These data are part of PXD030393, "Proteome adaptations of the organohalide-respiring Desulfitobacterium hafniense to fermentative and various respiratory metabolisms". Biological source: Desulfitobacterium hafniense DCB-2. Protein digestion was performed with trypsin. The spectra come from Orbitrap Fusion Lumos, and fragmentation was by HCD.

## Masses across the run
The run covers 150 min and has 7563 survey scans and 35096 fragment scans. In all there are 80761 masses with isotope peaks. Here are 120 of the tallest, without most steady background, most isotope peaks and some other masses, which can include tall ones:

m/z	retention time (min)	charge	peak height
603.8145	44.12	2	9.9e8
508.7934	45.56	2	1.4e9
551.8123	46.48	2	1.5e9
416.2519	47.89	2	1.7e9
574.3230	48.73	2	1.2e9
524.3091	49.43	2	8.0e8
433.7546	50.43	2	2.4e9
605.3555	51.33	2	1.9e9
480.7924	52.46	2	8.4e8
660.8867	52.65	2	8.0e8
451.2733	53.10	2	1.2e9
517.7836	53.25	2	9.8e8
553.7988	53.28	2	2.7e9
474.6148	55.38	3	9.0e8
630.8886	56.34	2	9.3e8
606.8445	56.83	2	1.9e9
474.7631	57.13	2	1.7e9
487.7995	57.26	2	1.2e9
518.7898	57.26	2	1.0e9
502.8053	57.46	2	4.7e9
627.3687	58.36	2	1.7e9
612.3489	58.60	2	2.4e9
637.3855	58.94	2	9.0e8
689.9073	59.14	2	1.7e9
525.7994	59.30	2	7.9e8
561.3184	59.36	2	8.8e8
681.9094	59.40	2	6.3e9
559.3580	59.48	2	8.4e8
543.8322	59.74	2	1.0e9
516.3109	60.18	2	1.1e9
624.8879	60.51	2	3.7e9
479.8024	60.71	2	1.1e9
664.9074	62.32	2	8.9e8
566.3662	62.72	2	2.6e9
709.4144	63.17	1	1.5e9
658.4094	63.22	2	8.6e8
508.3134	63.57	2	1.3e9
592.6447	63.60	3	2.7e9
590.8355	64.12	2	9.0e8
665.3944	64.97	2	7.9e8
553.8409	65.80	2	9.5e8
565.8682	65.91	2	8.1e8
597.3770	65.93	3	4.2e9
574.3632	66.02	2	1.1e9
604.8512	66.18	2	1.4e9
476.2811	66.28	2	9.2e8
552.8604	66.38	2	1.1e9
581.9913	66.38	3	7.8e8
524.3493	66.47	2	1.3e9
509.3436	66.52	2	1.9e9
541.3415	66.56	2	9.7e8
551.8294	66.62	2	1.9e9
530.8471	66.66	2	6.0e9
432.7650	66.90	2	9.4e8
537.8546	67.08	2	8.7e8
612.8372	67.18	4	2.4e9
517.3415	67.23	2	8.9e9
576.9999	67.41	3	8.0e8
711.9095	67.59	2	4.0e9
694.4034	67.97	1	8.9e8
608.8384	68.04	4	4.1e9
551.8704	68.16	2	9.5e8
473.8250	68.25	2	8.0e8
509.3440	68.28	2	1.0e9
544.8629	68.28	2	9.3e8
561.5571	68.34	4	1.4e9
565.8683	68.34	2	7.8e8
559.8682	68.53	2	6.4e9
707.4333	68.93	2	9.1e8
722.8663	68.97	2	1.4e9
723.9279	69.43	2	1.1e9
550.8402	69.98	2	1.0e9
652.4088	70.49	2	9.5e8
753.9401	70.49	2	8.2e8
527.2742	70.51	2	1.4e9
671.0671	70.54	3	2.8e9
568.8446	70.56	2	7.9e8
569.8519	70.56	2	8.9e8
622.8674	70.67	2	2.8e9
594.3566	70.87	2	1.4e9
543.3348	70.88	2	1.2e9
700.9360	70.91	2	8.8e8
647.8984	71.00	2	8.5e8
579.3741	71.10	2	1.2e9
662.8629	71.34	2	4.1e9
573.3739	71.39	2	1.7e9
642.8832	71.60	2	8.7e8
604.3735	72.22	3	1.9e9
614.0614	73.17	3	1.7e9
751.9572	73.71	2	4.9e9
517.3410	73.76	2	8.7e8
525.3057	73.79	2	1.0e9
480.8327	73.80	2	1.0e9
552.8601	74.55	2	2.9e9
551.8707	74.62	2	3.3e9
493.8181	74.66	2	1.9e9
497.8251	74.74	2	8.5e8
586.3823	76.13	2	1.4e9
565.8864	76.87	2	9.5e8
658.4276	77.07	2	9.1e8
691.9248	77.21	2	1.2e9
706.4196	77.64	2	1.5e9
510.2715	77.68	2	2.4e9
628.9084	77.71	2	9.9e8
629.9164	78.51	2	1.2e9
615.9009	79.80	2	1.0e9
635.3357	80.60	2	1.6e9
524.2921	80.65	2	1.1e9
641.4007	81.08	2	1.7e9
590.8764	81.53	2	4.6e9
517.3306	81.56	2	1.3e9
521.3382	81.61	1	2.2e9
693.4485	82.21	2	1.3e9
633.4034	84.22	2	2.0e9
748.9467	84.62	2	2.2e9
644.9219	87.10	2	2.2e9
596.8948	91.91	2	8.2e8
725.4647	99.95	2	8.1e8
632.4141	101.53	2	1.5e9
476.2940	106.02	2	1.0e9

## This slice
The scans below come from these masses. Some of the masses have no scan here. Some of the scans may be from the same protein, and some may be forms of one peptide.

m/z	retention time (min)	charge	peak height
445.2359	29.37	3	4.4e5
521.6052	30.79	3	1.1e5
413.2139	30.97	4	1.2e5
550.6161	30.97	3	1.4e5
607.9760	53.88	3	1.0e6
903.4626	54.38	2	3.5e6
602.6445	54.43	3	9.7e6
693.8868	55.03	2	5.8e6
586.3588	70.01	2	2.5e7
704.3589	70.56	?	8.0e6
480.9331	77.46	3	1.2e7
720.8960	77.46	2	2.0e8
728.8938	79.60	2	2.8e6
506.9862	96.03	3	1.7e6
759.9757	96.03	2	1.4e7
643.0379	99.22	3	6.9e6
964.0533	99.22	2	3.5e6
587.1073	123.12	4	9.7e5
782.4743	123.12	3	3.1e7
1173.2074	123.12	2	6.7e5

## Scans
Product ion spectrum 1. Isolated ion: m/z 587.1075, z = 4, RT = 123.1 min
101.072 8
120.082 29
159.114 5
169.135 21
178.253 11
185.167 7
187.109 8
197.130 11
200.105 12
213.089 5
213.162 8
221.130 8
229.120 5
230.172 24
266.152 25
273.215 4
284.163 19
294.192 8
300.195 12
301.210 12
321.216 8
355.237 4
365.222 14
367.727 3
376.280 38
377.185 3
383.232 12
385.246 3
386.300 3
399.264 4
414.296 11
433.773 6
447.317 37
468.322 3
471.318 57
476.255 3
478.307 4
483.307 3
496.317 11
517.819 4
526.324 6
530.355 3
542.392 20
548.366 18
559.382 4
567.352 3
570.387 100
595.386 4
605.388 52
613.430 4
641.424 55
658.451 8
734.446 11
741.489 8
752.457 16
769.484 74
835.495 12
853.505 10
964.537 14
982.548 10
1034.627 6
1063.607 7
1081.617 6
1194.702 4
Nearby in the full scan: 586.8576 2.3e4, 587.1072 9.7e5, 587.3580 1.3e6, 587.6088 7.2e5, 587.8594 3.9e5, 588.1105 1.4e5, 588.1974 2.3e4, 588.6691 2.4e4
Labelled peaks:
- y1+, 376.28
- y2+, 447.32
- y3+, 548.37
- y4+, 605.39
- y5+, 752.46
- y6+, 853.51
- y7+, 982.55
- y8+, 1081.62
- y9+, 1194.70
- b1+, 301.21
- b2+, 414.30
- b3+, 471.32
- b4+, 570.39
- b5+, 641.42
- b6+, 769.48
- y3-H2O+, 530.36
- y4-H2O++, 294.19
- y5-H2O+, 734.45
- y5-H2O++, 367.73
- y6-H2O+, 835.50
- y7-H2O+, 964.54
- y8-H2O+, 1063.61
- b9-H2O+, 1034.63
- a1+, 273.22
- a2+, 386.30
- a4+, 542.39
- a5+, 613.43
- a6+, 741.49
- internal VS-CO, 159.11
- internal PV-CO, 169.14
- internal VL-CO, 185.17
- internal VS, 187.11
- internal PV, 197.13
- internal AQ, 200.11
- internal VL, 213.16
- internal VE, 229.12
- internal PVS-H2O, 266.15
- internal PVS, 284.16
- internal SVL, 300.20
- internal FGTA, 377.19
- internal PVSV, 383.23
- internal VSVL, 399.26
- internal PVSVL, 496.32
- internal PVSVLV, 595.39
- Q immonium, 101.07
- F immonium, 120.08
- whole tag, 230.17
Proposed peptide: (+229.16)-AIGVAQPVSVLVETFGTAK(+229.16)
Match confidence: firm
Source protein: S-adenosylmethionine synthase (metK, B8FSB9)

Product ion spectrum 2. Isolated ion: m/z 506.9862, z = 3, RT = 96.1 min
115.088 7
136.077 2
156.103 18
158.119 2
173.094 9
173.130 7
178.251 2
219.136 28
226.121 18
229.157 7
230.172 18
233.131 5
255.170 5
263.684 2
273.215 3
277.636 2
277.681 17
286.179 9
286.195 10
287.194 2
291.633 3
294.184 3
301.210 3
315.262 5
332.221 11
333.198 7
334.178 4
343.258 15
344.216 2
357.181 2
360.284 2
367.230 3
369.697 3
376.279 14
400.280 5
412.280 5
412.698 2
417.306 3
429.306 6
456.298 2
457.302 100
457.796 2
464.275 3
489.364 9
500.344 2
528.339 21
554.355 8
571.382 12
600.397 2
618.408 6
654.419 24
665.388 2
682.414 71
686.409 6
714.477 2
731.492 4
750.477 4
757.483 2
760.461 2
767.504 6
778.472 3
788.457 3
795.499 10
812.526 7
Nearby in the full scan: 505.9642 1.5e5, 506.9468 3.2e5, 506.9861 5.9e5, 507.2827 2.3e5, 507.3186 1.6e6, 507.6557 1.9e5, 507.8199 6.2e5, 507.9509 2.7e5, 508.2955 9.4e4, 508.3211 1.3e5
Labelled peaks:
- y1+, 376.28
- y2+, 489.36
- y3+, 618.41
- y4+, 731.49
- b1+, 287.19
- b2+, 400.28
- b3+, 528.34
- b5+, 788.46
- y3-H2O+, 600.40
- a3+, 500.34
- a5+, 760.46
- Y immonium, 136.08
- whole tag, 230.17
Proposed peptide: (+229.16)-GLQPYLEIK(+229.16)
Match confidence: good
Source protein: 60 kDa chaperonin (Dhaf_0719, B8FVZ7)

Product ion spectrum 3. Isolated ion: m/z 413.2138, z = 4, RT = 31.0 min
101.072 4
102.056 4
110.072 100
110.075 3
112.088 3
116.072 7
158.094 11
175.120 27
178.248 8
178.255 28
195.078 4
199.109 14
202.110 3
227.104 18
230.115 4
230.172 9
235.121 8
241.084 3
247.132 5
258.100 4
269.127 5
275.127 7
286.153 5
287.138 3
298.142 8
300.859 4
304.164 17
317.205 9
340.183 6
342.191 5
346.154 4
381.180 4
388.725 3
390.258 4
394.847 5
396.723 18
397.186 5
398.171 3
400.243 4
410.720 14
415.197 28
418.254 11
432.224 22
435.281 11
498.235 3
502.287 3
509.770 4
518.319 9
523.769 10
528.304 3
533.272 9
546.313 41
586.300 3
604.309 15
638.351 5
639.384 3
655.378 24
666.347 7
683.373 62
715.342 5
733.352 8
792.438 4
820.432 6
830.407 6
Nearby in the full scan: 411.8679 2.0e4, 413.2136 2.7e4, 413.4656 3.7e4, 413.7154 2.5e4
Labelled peaks:
- y1+, 175.12
- y2+, 304.16
- y3+, 432.22
- y4+, 533.27
- y5+, 604.31
- y6+, 733.35
- y7+, 830.41
- b1+, 317.21
- b2+, 418.25
- b3+, 546.31
- b4+, 683.37
- b4++, 342.19
- b5+, 820.43
- b5++, 410.72
- b7++, 523.77
- y1-NH3+, 158.09
- y2-H2O+, 286.15
- y2-NH3+, 287.14
- y3-NH3+, 415.20
- y5-H2O+, 586.30
- y6-H2O+, 715.34
- b2-H2O+, 400.24
- b3-H2O+, 528.30
- b4-NH3+, 666.35
- a2+, 390.26
- a3+, 518.32
- a4+, 655.38
- a5+, 792.44
- internal PE-CO, 199.11
- internal PE, 227.10
- internal TQ, 230.12
- internal HP, 235.12
- internal HH-CO, 247.13
- internal HH, 275.13
- internal PEA, 298.14
- Q immonium, 101.07
- E immonium, 102.06
- H immonium, 110.07
- R-NH3 immonium, 112.09
- whole tag, 230.17
Proposed peptide: (+229.16)-STQHHPEATQER
Match confidence: firm
Source protein: S-adenosylmethionine synthase (metK, B8FSB9)

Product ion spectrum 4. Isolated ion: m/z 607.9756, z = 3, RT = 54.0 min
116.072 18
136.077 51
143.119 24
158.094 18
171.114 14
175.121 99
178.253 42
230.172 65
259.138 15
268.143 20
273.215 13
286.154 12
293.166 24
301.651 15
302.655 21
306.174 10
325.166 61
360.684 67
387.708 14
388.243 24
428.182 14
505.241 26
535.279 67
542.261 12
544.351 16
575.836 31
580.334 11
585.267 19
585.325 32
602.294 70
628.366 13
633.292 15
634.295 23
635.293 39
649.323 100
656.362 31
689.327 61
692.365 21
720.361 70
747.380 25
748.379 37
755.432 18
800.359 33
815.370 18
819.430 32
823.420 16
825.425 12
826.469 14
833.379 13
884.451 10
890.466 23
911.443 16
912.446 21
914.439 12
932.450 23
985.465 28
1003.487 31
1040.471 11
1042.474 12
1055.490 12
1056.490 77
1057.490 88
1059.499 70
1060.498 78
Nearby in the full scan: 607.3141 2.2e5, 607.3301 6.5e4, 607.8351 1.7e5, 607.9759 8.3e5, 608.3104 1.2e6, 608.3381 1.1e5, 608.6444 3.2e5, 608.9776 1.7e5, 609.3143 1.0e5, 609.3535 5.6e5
Labelled peaks: no ion series assigned
Proposed peptide: unassigned

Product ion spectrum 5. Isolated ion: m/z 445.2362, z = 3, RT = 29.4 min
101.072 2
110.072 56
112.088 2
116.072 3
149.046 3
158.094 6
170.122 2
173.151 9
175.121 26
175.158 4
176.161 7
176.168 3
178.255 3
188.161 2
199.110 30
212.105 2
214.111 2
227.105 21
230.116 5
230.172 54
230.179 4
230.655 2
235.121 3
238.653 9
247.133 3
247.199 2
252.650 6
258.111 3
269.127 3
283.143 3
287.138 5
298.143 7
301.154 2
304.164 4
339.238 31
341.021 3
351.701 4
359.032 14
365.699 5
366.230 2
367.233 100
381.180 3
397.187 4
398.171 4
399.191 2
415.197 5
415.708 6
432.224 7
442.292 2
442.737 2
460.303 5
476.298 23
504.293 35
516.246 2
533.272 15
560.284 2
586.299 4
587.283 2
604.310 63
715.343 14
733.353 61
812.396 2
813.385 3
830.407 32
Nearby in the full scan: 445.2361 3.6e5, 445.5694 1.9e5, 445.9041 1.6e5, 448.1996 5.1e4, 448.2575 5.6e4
Against scan 3, this peptide measures about 316.14 Da lighter. The peaks in common include that scan's y1+, y2+, y3+, y4+, y5+, y6+ and y7+. Shifted by that mass, divided by the ion's charge: scan 3's b4+ to 367.23 (b1+ here), b5+ to 504.29 (b2+ here), b5++ to 252.65 (b2++ here), b7++ to 365.70 (b4++ here).
Labelled peaks:
- y1+, 175.12
- y2+, 304.16
- y3+, 432.22
- y4+, 533.27
- y5+, 604.31
- y6+, 733.35
- y7+, 830.41
- y7++, 415.71
- b1+, 367.23
- b2+, 504.29
- b2++, 252.65
- b4++, 365.70
- y1-NH3+, 158.09
- y2-NH3+, 287.14
- y3-NH3+, 415.20
- y4-NH3+, 516.25
- y5-H2O+, 586.30
- y5-NH3+, 587.28
- y6-H2O+, 715.34
- y7-H2O+, 812.40
- y7-NH3+, 813.39
- b6-H2O++, 442.74
- a1+, 339.24
- a2+, 476.30
- internal PE-CO, 199.11
- internal TQ-H2O, 212.11
- internal PE, 227.11
- internal TQ, 230.12
- internal HP, 235.12
- internal QE, 258.11
- internal ATQ-H2O, 283.14
- internal PEA, 298.14
- internal ATQ, 301.15
- internal PEAT, 399.19
- Q immonium, 101.07
- H immonium, 110.07
- R-NH3 immonium, 112.09
- whole tag, 230.17
Proposed peptide: (+229.16)-HHPEATQER
Match confidence: firm
Source protein: S-adenosylmethionine synthase (metK, B8FSB9)

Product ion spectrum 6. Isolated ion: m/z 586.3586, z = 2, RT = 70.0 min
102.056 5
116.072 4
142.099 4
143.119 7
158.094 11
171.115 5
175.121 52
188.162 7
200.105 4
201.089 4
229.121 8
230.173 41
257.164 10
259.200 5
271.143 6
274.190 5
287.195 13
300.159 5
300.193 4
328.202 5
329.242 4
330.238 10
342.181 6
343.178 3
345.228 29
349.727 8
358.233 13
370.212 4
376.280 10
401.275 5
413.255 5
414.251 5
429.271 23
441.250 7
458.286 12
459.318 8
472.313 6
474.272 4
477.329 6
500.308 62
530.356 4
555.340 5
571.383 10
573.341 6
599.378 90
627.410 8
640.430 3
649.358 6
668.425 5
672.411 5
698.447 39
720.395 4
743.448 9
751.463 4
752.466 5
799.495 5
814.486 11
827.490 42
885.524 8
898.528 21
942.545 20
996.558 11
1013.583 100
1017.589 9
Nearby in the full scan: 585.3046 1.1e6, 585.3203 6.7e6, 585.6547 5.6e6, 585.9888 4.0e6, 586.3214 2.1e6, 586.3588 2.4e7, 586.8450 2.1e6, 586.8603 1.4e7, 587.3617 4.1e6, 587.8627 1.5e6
Labelled peaks:
- y1+, 175.12
- y2+, 274.19
- y3+, 345.23
- y4+, 474.27
- y5+, 573.34
- y6+, 672.41
- y7+, 743.45
- y8+, 814.49
- y9+, 885.52
- b1+, 287.20
- b2+, 358.23
- b3+, 429.27
- b4+, 500.31
- b5+, 599.38
- b6+, 698.45
- b7+, 827.49
- b8+, 898.53
- y1-NH3+, 158.09
- y2-NH3+, 257.16
- y3-NH3+, 328.20
- a1+, 259.20
- a2+, 330.24
- a3+, 401.28
- a4+, 472.31
- a5+, 571.38
- a7+, 799.50
- internal AV-CO, 143.12
- internal AV, 171.12
- internal EA, 201.09
- internal VE, 229.12
- internal VEA, 300.16
- E immonium, 102.06
- whole tag, 230.17
Proposed peptide: (+229.16)-GAAAVVEAVR
Match confidence: firm
Source protein: 60 kDa chaperonin (Dhaf_0719, B8FVZ7)

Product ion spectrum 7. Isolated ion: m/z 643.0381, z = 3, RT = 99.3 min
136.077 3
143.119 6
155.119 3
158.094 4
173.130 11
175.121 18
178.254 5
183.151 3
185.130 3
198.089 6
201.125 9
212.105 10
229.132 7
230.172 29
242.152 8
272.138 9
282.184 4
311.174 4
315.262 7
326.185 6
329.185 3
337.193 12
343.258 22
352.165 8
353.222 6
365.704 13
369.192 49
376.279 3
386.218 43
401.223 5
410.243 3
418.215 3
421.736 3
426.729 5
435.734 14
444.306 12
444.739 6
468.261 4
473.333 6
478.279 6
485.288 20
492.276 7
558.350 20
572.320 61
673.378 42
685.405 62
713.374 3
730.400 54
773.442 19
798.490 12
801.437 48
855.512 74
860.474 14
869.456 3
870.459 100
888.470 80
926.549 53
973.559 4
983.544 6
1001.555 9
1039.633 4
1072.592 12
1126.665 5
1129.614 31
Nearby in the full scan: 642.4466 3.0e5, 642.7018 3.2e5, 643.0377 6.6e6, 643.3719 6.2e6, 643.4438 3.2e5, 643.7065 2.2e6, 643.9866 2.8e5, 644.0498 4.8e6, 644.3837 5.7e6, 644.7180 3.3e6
Labelled peaks:
- y1+, 175.12
- y3+, 386.22
- y4+, 485.29
- y5+, 572.32
- y6+, 685.41
- y7+, 798.49
- y8+, 855.51
- y9+, 926.55
- y10+, 1039.63
- y11+, 1126.67
- b1+, 343.26
- b2+, 444.31
- b3+, 558.35
- b4+, 673.38
- b5+, 730.40
- b6+, 801.44
- b7+, 888.47
- b8+, 1001.56
- b9+, 1072.59
- b10+, 1129.61
- y1-NH3+, 158.09
- y2-NH3+, 272.14
- y3-NH3+, 369.19
- y4-NH3+, 468.26
- b5-NH3+, 713.37
- b7-H2O+, 870.46
- b8-H2O+, 983.54
- a1+, 315.26
- a6+, 773.44
- a7+, 860.47
- a8+, 973.56
- internal SI-CO, 173.13
- internal IA, 185.13
- internal SI, 201.13
- internal PN, 212.11
- internal IAG, 242.15
- internal VPN, 311.17
- internal GASI, 329.19
- whole tag, 230.17
Proposed peptide: (+229.16)-ITNDGASIAGIISVPNR
Match confidence: firm
Source protein: 60 kDa chaperonin (Dhaf_0719, B8FVZ7)

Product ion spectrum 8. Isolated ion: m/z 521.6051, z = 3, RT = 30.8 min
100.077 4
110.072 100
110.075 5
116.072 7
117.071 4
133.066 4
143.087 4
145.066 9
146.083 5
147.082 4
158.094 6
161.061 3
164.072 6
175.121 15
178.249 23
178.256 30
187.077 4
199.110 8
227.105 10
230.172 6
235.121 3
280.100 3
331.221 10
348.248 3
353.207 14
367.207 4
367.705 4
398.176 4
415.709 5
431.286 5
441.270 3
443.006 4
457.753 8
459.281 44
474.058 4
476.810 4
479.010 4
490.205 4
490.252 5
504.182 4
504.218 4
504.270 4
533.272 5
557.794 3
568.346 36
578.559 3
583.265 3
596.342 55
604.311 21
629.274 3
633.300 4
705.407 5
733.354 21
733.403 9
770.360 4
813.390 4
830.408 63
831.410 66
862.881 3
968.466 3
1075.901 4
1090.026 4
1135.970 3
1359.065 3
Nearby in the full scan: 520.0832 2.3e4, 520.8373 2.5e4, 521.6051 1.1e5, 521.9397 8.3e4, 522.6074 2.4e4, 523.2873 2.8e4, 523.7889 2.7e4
Relative to scan 3, this peptide measures about 87.03 Da lighter. Recurring here: that scan's y1+, y4+, y5+, y6+ and y7+. Moved by the same mass, divided by the ion's charge: scan 3's b2+ to 331.22 (b1+ here), b3+ to 459.28 (b2+ here), b4+ to 596.34 (b3+ here), b5+ to 733.40 (b4+ here), b5++ to 367.21 (b4++ here).
Labelled peaks:
- y1+, 175.12
- y4+, 533.27
- y5+, 604.31
- y6+, 733.35
- y7+, 830.41
- y7++, 415.71
- b1+, 331.22
- b2+, 459.28
- b3+, 596.34
- b4+, 733.40
- b4++, 367.21
- y1-NH3+, 158.09
- y7-NH3+, 813.39
- b2-H2O+, 441.27
- a2+, 431.29
- a3+, 568.35
- a4+, 705.41
- internal PE-CO, 199.11
- internal PE, 227.11
- internal HP, 235.12
- H immonium, 110.07
- whole tag, 230.17
- y7+ isotope, 831.41
Proposed peptide: (+229.16)-TQHHPEATQER
Match confidence: firm
Source protein: S-adenosylmethionine synthase (metK, B8FSB9)

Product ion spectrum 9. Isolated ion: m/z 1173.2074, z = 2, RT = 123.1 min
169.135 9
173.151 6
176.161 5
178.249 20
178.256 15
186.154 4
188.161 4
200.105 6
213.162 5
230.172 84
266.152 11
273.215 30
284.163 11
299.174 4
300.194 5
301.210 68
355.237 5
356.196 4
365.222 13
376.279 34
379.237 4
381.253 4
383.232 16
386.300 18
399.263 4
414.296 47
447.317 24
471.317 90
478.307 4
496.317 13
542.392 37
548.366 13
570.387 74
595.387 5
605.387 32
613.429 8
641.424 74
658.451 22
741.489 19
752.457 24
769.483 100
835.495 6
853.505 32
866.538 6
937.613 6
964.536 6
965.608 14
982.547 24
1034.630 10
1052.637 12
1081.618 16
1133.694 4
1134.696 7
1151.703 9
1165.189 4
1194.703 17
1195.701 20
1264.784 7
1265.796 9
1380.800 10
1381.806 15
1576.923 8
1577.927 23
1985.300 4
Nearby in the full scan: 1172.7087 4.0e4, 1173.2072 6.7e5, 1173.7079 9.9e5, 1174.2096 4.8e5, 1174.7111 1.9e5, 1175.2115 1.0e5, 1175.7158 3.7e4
The same neutral mass as scan 1, in a different charge state and at about the same time. Recurring here: that scan's y2+, y3+, y4+, y5+, y6+, y7+, y8+ and y9+.
Labelled peaks:
- y1+, 376.28
- y2+, 447.32
- y3+, 548.37
- y4+, 605.39
- y5+, 752.46
- y6+, 853.51
- y7+, 982.55
- y8+, 1081.62
- y9+, 1194.70
- y11+, 1380.80
- y13+, 1576.92
- b1+, 301.21
- b2+, 414.30
- b3+, 471.32
- b4+, 570.39
- b5+, 641.42
- b6+, 769.48
- b7+, 866.54
- b8+, 965.61
- b9+, 1052.64
- b10+, 1151.70
- b11+, 1264.78
- y6-H2O+, 835.50
- y7-H2O+, 964.54
- b9-H2O+, 1034.63
- b10-H2O+, 1133.69
- a1+, 273.22
- a2+, 386.30
- a4+, 542.39
- a5+, 613.43
- a6+, 741.49
- a8+, 937.61
- internal AQ, 200.11
- internal VL, 213.16
- internal PVS-H2O, 266.15
- internal PVS, 284.16
- internal VAQ, 299.17
- internal SVL, 300.19
- internal GVAQ, 356.20
- internal PVSV, 383.23
- internal VSVL, 399.26
- internal PVSVL, 496.32
- internal PVSVLV, 595.39
- whole tag, 230.17
- y9+ isotope, 1195.70
- b11+ isotope, 1265.80
- y11+ isotope, 1381.81
Proposed peptide: (+229.16)-AIGVAQPVSVLVETFGTAK(+229.16)
Match confidence: firm
Source protein: S-adenosylmethionine synthase (metK, B8FSB9)

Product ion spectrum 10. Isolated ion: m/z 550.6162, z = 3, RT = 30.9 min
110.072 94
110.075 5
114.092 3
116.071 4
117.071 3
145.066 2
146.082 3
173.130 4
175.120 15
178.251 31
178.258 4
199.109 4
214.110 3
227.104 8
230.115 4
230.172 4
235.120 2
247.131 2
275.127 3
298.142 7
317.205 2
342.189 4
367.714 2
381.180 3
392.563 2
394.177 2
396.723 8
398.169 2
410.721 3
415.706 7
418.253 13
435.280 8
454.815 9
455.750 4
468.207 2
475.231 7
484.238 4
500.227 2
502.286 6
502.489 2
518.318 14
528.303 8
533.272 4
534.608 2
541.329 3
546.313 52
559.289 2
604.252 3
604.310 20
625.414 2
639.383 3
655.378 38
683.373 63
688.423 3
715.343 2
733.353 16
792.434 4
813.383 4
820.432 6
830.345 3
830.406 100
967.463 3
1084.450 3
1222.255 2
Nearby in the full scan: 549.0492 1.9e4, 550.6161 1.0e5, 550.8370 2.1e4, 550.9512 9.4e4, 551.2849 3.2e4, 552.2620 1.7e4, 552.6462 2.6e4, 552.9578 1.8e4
The same neutral mass as scan 3, in a different charge state and at about the same time. The peaks in common include scan 3's b4++, b5+, b5++, y1+, y4+, y5+, y6+ and y7+.
Labelled peaks:
- y1+, 175.12
- y4+, 533.27
- y5+, 604.31
- y6+, 733.35
- y7+, 830.41
- y7++, 415.71
- y8+, 967.46
- y8++, 484.24
- b1+, 317.21
- b2+, 418.25
- b3+, 546.31
- b4+, 683.37
- b4++, 342.19
- b5+, 820.43
- b5++, 410.72
- b8++, 559.29
- y6-H2O+, 715.34
- y7-NH3+, 813.38
- y8-H2O++, 475.23
- b3-H2O+, 528.30
- a3+, 518.32
- a4+, 655.38
- a5+, 792.43
- internal PE-CO, 199.11
- internal PE, 227.10
- internal TQ, 230.12
- internal HP, 235.12
- internal HH-CO, 247.13
- internal HH, 275.13
- internal PEA, 298.14
- H immonium, 110.07
- whole tag, 230.17
Proposed peptide: (+229.16)-STQHHPEATQER
Match confidence: firm
Source protein: S-adenosylmethionine synthase (metK, B8FSB9)

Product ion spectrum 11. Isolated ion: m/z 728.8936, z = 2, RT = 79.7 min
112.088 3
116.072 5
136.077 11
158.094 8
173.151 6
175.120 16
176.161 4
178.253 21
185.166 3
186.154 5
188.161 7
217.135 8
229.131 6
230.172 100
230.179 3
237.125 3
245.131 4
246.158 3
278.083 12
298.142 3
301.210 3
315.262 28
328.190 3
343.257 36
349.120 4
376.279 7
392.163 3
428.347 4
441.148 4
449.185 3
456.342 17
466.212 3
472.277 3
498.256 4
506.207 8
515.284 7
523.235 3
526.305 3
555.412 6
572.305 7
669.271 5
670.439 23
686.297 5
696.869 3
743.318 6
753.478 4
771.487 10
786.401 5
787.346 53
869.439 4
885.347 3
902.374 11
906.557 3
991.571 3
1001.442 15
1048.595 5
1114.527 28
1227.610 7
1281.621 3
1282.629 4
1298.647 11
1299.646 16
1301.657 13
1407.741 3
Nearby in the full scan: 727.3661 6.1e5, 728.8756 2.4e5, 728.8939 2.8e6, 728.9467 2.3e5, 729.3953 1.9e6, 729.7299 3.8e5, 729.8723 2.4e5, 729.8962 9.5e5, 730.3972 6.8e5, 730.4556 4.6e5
Labelled peaks:
- y1+, 175.12
- y2+, 246.16
- y4+, 466.21
- y5+, 523.24
- y6+, 686.30
- y7+, 787.35
- y8+, 902.37
- y9+, 1001.44
- y10+, 1114.53
- b1+, 343.26
- b2+, 456.34
- b3+, 555.41
- b4+, 670.44
- b5+, 771.49
- b7+, 991.57
- b8+, 1048.60
- y1-NH3+, 158.09
- y2-NH3+, 229.13
- y3-NH3+, 392.16
- y4-NH3+, 449.19
- y5-NH3+, 506.21
- y6-NH3+, 669.27
- y8-NH3+, 885.35
- b5-H2O+, 753.48
- a1+, 315.26
- a2+, 428.35
- internal GGM(+31.99), 278.08
- internal IVD, 328.19
- internal GGM(+31.99)A, 349.12
- internal YGGM(+31.99), 441.15
- R-NH3 immonium, 112.09
- Y immonium, 136.08
- whole tag, 230.17
Proposed peptide: (+229.16)-IIVDTYGGM(+31.99)AR
Match confidence: good
Source protein: S-adenosylmethionine synthase (metK, B8FSB9)

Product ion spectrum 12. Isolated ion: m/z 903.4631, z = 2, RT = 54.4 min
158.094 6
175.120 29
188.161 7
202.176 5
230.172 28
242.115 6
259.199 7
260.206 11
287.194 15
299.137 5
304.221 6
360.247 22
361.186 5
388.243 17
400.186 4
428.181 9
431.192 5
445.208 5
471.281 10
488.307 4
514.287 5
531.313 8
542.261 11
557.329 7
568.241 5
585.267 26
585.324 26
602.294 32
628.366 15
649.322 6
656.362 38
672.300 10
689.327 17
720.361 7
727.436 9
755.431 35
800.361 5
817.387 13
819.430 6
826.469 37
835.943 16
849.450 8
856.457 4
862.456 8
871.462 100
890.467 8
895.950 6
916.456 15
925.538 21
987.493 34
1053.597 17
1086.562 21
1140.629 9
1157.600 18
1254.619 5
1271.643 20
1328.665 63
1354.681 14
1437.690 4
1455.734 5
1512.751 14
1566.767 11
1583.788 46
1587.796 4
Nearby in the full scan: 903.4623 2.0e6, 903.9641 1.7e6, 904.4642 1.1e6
Labelled peaks:
- y1+, 175.12
- y3+, 361.19
- y6+, 602.29
- y7+, 689.33
- y8+, 817.39
- y9+, 916.46
- y10+, 987.49
- y11+, 1086.56
- y12+, 1157.60
- y13+, 1271.64
- b1+, 287.19
- b2+, 388.24
- b4+, 649.32
- b5+, 720.36
- b6+, 819.43
- b7+, 890.47
- y1-NH3+, 158.09
- y4-NH3+, 431.19
- y6-NH3+, 585.27
- y7-NH3+, 672.30
- y8-NH3+, 800.36
- y13-NH3+, 1254.62
- y14-CH4SO+, 1354.68
- y15-CH4SO+, 1455.73
- b3-CH4SO+, 471.28
- b4-CH4SO+, 585.32
- b5-CH4SO+, 656.36
- b6-CH4SO+, 755.43
- b7-CH4SO+, 826.47
- b8-CH4SO+, 925.54
- b9-CH4SO+, 1053.60
- b10-CH4SO+, 1140.63
- a1+, 259.20
- a2+, 360.25
- precursor-CH4SO++, 871.46
- internal SPG, 242.12
- internal PGSG, 299.14
- internal PGSGE, 428.18
- whole tag, 230.17
Proposed peptide: (+229.16)-GTM(+15.99)NAVAVQSPGSGER
Match confidence: firm
Source protein: 60 kDa chaperonin (Dhaf_0719, B8FVZ7)

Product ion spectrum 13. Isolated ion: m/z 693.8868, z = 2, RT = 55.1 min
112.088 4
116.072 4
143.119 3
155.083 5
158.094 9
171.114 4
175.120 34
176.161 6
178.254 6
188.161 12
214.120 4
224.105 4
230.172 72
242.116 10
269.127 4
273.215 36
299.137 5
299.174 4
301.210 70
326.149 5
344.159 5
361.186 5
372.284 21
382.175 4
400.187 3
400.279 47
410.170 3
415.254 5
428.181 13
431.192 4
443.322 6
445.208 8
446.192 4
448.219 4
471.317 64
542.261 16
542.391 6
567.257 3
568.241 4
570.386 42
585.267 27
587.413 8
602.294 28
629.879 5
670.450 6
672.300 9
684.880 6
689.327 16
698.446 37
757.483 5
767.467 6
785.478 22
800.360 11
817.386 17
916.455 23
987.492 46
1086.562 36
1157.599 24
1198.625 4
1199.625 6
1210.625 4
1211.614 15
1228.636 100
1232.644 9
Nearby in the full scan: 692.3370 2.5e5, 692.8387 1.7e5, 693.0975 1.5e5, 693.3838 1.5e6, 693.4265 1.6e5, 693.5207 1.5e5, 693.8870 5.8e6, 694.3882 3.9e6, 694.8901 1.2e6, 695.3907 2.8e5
Compared with scan 12, this peptide measures about 419.15 Da lighter. Shared peaks include that scan's y1+, y3+, y6+, y7+, y8+, y9+, y10+ and y11+. Moved by the same mass: that scan's b5+ to 301.21 (b1+ here), b6+ to 400.28 (b2+ here), b7+ to 471.32 (b3+ here).
Labelled peaks:
- y1+, 175.12
- y3+, 361.19
- y4+, 448.22
- y6+, 602.29
- y7+, 689.33
- y8+, 817.39
- y9+, 916.46
- y10+, 987.49
- y11+, 1086.56
- b1+, 301.21
- b2+, 400.28
- b3+, 471.32
- b4+, 570.39
- b5+, 698.45
- b6+, 785.48
- y1-NH3+, 158.09
- y3-NH3+, 344.16
- y4-NH3+, 431.19
- y6-NH3+, 585.27
- y7-NH3+, 672.30
- y8-NH3+, 800.36
- y8-H2O++, 400.19
- b6-H2O+, 767.47
- a1+, 273.22
- a2+, 372.28
- a3+, 443.32
- a4+, 542.39
- a5+, 670.45
- a6+, 757.48
- precursor-H2O++, 684.88
- internal VA-CO, 143.12
- internal PG, 155.08
- internal VA, 171.11
- internal SPG-H2O, 224.11
- internal SPG, 242.12
- internal PGSG, 299.14
- internal AVQ, 299.17
- internal PGSGE, 428.18
- R-NH3 immonium, 112.09
- whole tag, 230.17
Proposed peptide: (+229.16)-AVAVQSPGSGER
Match confidence: firm
Source protein: 60 kDa chaperonin (Dhaf_0719, B8FVZ7)

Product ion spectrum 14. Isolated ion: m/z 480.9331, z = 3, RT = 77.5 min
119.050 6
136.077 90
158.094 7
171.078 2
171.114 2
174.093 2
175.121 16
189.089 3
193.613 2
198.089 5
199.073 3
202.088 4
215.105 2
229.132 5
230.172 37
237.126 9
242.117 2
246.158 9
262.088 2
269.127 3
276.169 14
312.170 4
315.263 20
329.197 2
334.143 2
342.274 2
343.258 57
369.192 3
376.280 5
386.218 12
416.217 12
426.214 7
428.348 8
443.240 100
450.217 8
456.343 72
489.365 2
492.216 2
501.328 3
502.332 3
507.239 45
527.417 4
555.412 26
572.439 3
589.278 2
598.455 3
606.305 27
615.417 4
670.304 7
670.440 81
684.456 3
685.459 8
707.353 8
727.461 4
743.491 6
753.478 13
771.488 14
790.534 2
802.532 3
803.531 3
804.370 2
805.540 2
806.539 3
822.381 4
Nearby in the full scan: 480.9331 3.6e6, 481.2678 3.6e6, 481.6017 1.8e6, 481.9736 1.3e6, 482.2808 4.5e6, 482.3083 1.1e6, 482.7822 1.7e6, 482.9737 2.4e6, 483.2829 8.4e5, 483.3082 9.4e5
Relative to scan 11, the neutral mass is about 16.00 Da lighter. Recurring here: that scan's b1+, b2+, b3+, b4+, b5+, y1+ and y2+. Shifted by that mass: scan 11's y4+ to 450.22, y5+ to 507.24, y6+ to 670.30.
Labelled peaks:
- y1+, 175.12
- y2+, 246.16
- y4+, 450.22
- y5+, 507.24
- y6+, 670.30
- b1+, 343.26
- b2+, 456.34
- b3+, 555.41
- b4+, 670.44
- b5+, 771.49
- y1-NH3+, 158.09
- y2-NH3+, 229.13
- y3-CH4SO+, 329.20
- y4-CH4SO+, 386.22
- y5-CH4SO+, 443.24
- y6-CH4SO+, 606.31
- y7-CH4SO+, 707.35
- y8-CH4SO+, 822.38
- b5-H2O+, 753.48
- a1+, 315.26
- a2+, 428.35
- a3+, 527.42
- a5+, 743.49
- internal VD, 215.11
- internal GGM(+15.99), 262.09
- Y immonium, 136.08
- whole tag, 230.17
Proposed peptide: (+229.16)-IIVDTYGGM(+15.99)AR
Match confidence: firm
Source protein: S-adenosylmethionine synthase (metK, B8FSB9)

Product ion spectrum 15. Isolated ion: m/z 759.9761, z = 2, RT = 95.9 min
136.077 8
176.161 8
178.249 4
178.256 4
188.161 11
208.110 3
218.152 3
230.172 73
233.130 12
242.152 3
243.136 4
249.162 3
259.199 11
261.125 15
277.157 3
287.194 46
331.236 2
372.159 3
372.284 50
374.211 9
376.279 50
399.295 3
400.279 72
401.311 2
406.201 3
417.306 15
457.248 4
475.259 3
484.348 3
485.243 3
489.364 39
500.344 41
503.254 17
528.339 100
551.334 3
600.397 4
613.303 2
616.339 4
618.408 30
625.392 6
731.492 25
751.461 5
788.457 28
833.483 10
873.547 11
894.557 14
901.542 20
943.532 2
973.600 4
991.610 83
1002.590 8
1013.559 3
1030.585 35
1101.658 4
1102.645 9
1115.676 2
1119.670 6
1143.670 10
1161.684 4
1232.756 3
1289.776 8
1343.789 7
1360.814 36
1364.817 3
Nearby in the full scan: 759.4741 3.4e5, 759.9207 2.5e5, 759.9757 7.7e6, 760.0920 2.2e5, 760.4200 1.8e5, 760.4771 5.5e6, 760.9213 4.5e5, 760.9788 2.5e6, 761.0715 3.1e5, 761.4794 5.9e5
Same neutral mass as scan 2, at another charge and at about the same time. Recurring here: scan 2's b1+, b2+, b3+, b5+, y1+, y2+, y3+ and y4+.
Labelled peaks:
- y1+, 376.28
- y2+, 489.36
- y3+, 618.41
- y4+, 731.49
- y5+, 894.56
- y6+, 991.61
- y7+, 1119.67
- y8+, 1232.76
- b1+, 287.19
- b2+, 400.28
- b3+, 528.34
- b4+, 625.39
- b5+, 788.46
- b6+, 901.54
- b7+, 1030.59
- b8+, 1143.67
- y3-H2O+, 600.40
- y6-H2O+, 973.60
- y7-H2O+, 1101.66
- y7-NH3+, 1102.65
- y7-H2O++, 551.33
- b7-NH3+, 1013.56
- a1+, 259.20
- a2+, 372.28
- a3+, 500.34
- a6+, 873.55
- a7+, 1002.59
- a8+, 1115.68
- precursor-NH3++, 751.46
- internal PY-CO, 233.13
- internal LQ, 242.15
- internal LE, 243.14
- internal YL-CO, 249.16
- internal PY, 261.13
- internal YL, 277.16
- internal PYL, 374.21
- internal YLE, 406.20
- internal PYLE, 503.25
- internal PYLEI, 616.34
- Y immonium, 136.08
- whole tag, 230.17
Proposed peptide: (+229.16)-GLQPYLEIK(+229.16)
Match confidence: firm
Source protein: 60 kDa chaperonin (Dhaf_0719, B8FVZ7)

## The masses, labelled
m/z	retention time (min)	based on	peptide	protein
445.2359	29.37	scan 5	(+229.16)-HHPEATQER	metK
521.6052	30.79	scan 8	(+229.16)-TQHHPEATQER	metK
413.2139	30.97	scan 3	(+229.16)-STQHHPEATQER	metK
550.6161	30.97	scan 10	(+229.16)-STQHHPEATQER	metK
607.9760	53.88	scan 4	unknown	-
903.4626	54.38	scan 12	(+229.16)-GTM(+15.99)NAVAVQSPGSGER	60 kDa chaperonin (B8FVZ7)
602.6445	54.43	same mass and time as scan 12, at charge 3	(+229.16)-GTM(+15.99)NAVAVQSPGSGER	60 kDa chaperonin (B8FVZ7)
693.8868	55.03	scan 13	(+229.16)-AVAVQSPGSGER	60 kDa chaperonin (B8FVZ7)
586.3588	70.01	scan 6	(+229.16)-GAAAVVEAVR	60 kDa chaperonin (B8FVZ7)
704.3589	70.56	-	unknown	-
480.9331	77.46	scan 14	(+229.16)-IIVDTYGGM(+15.99)AR	metK
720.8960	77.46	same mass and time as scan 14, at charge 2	(+229.16)-IIVDTYGGM(+15.99)AR	metK
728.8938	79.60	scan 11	(+229.16)-IIVDTYGGM(+31.99)AR	metK
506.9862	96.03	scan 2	(+229.16)-GLQPYLEIK(+229.16)	60 kDa chaperonin (B8FVZ7)
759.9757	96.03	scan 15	(+229.16)-GLQPYLEIK(+229.16)	60 kDa chaperonin (B8FVZ7)
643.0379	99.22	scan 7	(+229.16)-ITNDGASIAGIISVPNR	60 kDa chaperonin (B8FVZ7)
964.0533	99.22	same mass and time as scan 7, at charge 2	(+229.16)-ITNDGASIAGIISVPNR	60 kDa chaperonin (B8FVZ7)
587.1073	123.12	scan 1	(+229.16)-AIGVAQPVSVLVETFGTAK(+229.16)	metK
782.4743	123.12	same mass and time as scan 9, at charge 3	(+229.16)-AIGVAQPVSVLVETFGTAK(+229.16)	metK
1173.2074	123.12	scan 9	(+229.16)-AIGVAQPVSVLVETFGTAK(+229.16)	metK

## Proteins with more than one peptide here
- Scans 1, 3, 5, 8, 9, 10, 11 and 14: 5 peptides of S-adenosylmethionine synthase (metK, B8FSB9). These scans cover residues 198-209, 258-268 and 313-331 of its 396 residues.
- Scans 2, 6, 7, 12, 13 and 15: 5 peptides of 60 kDa chaperonin (Dhaf_0719, B8FVZ7). These scans cover residues 48-64, 122-131, 180-188 and 267-282 of its 523 residues.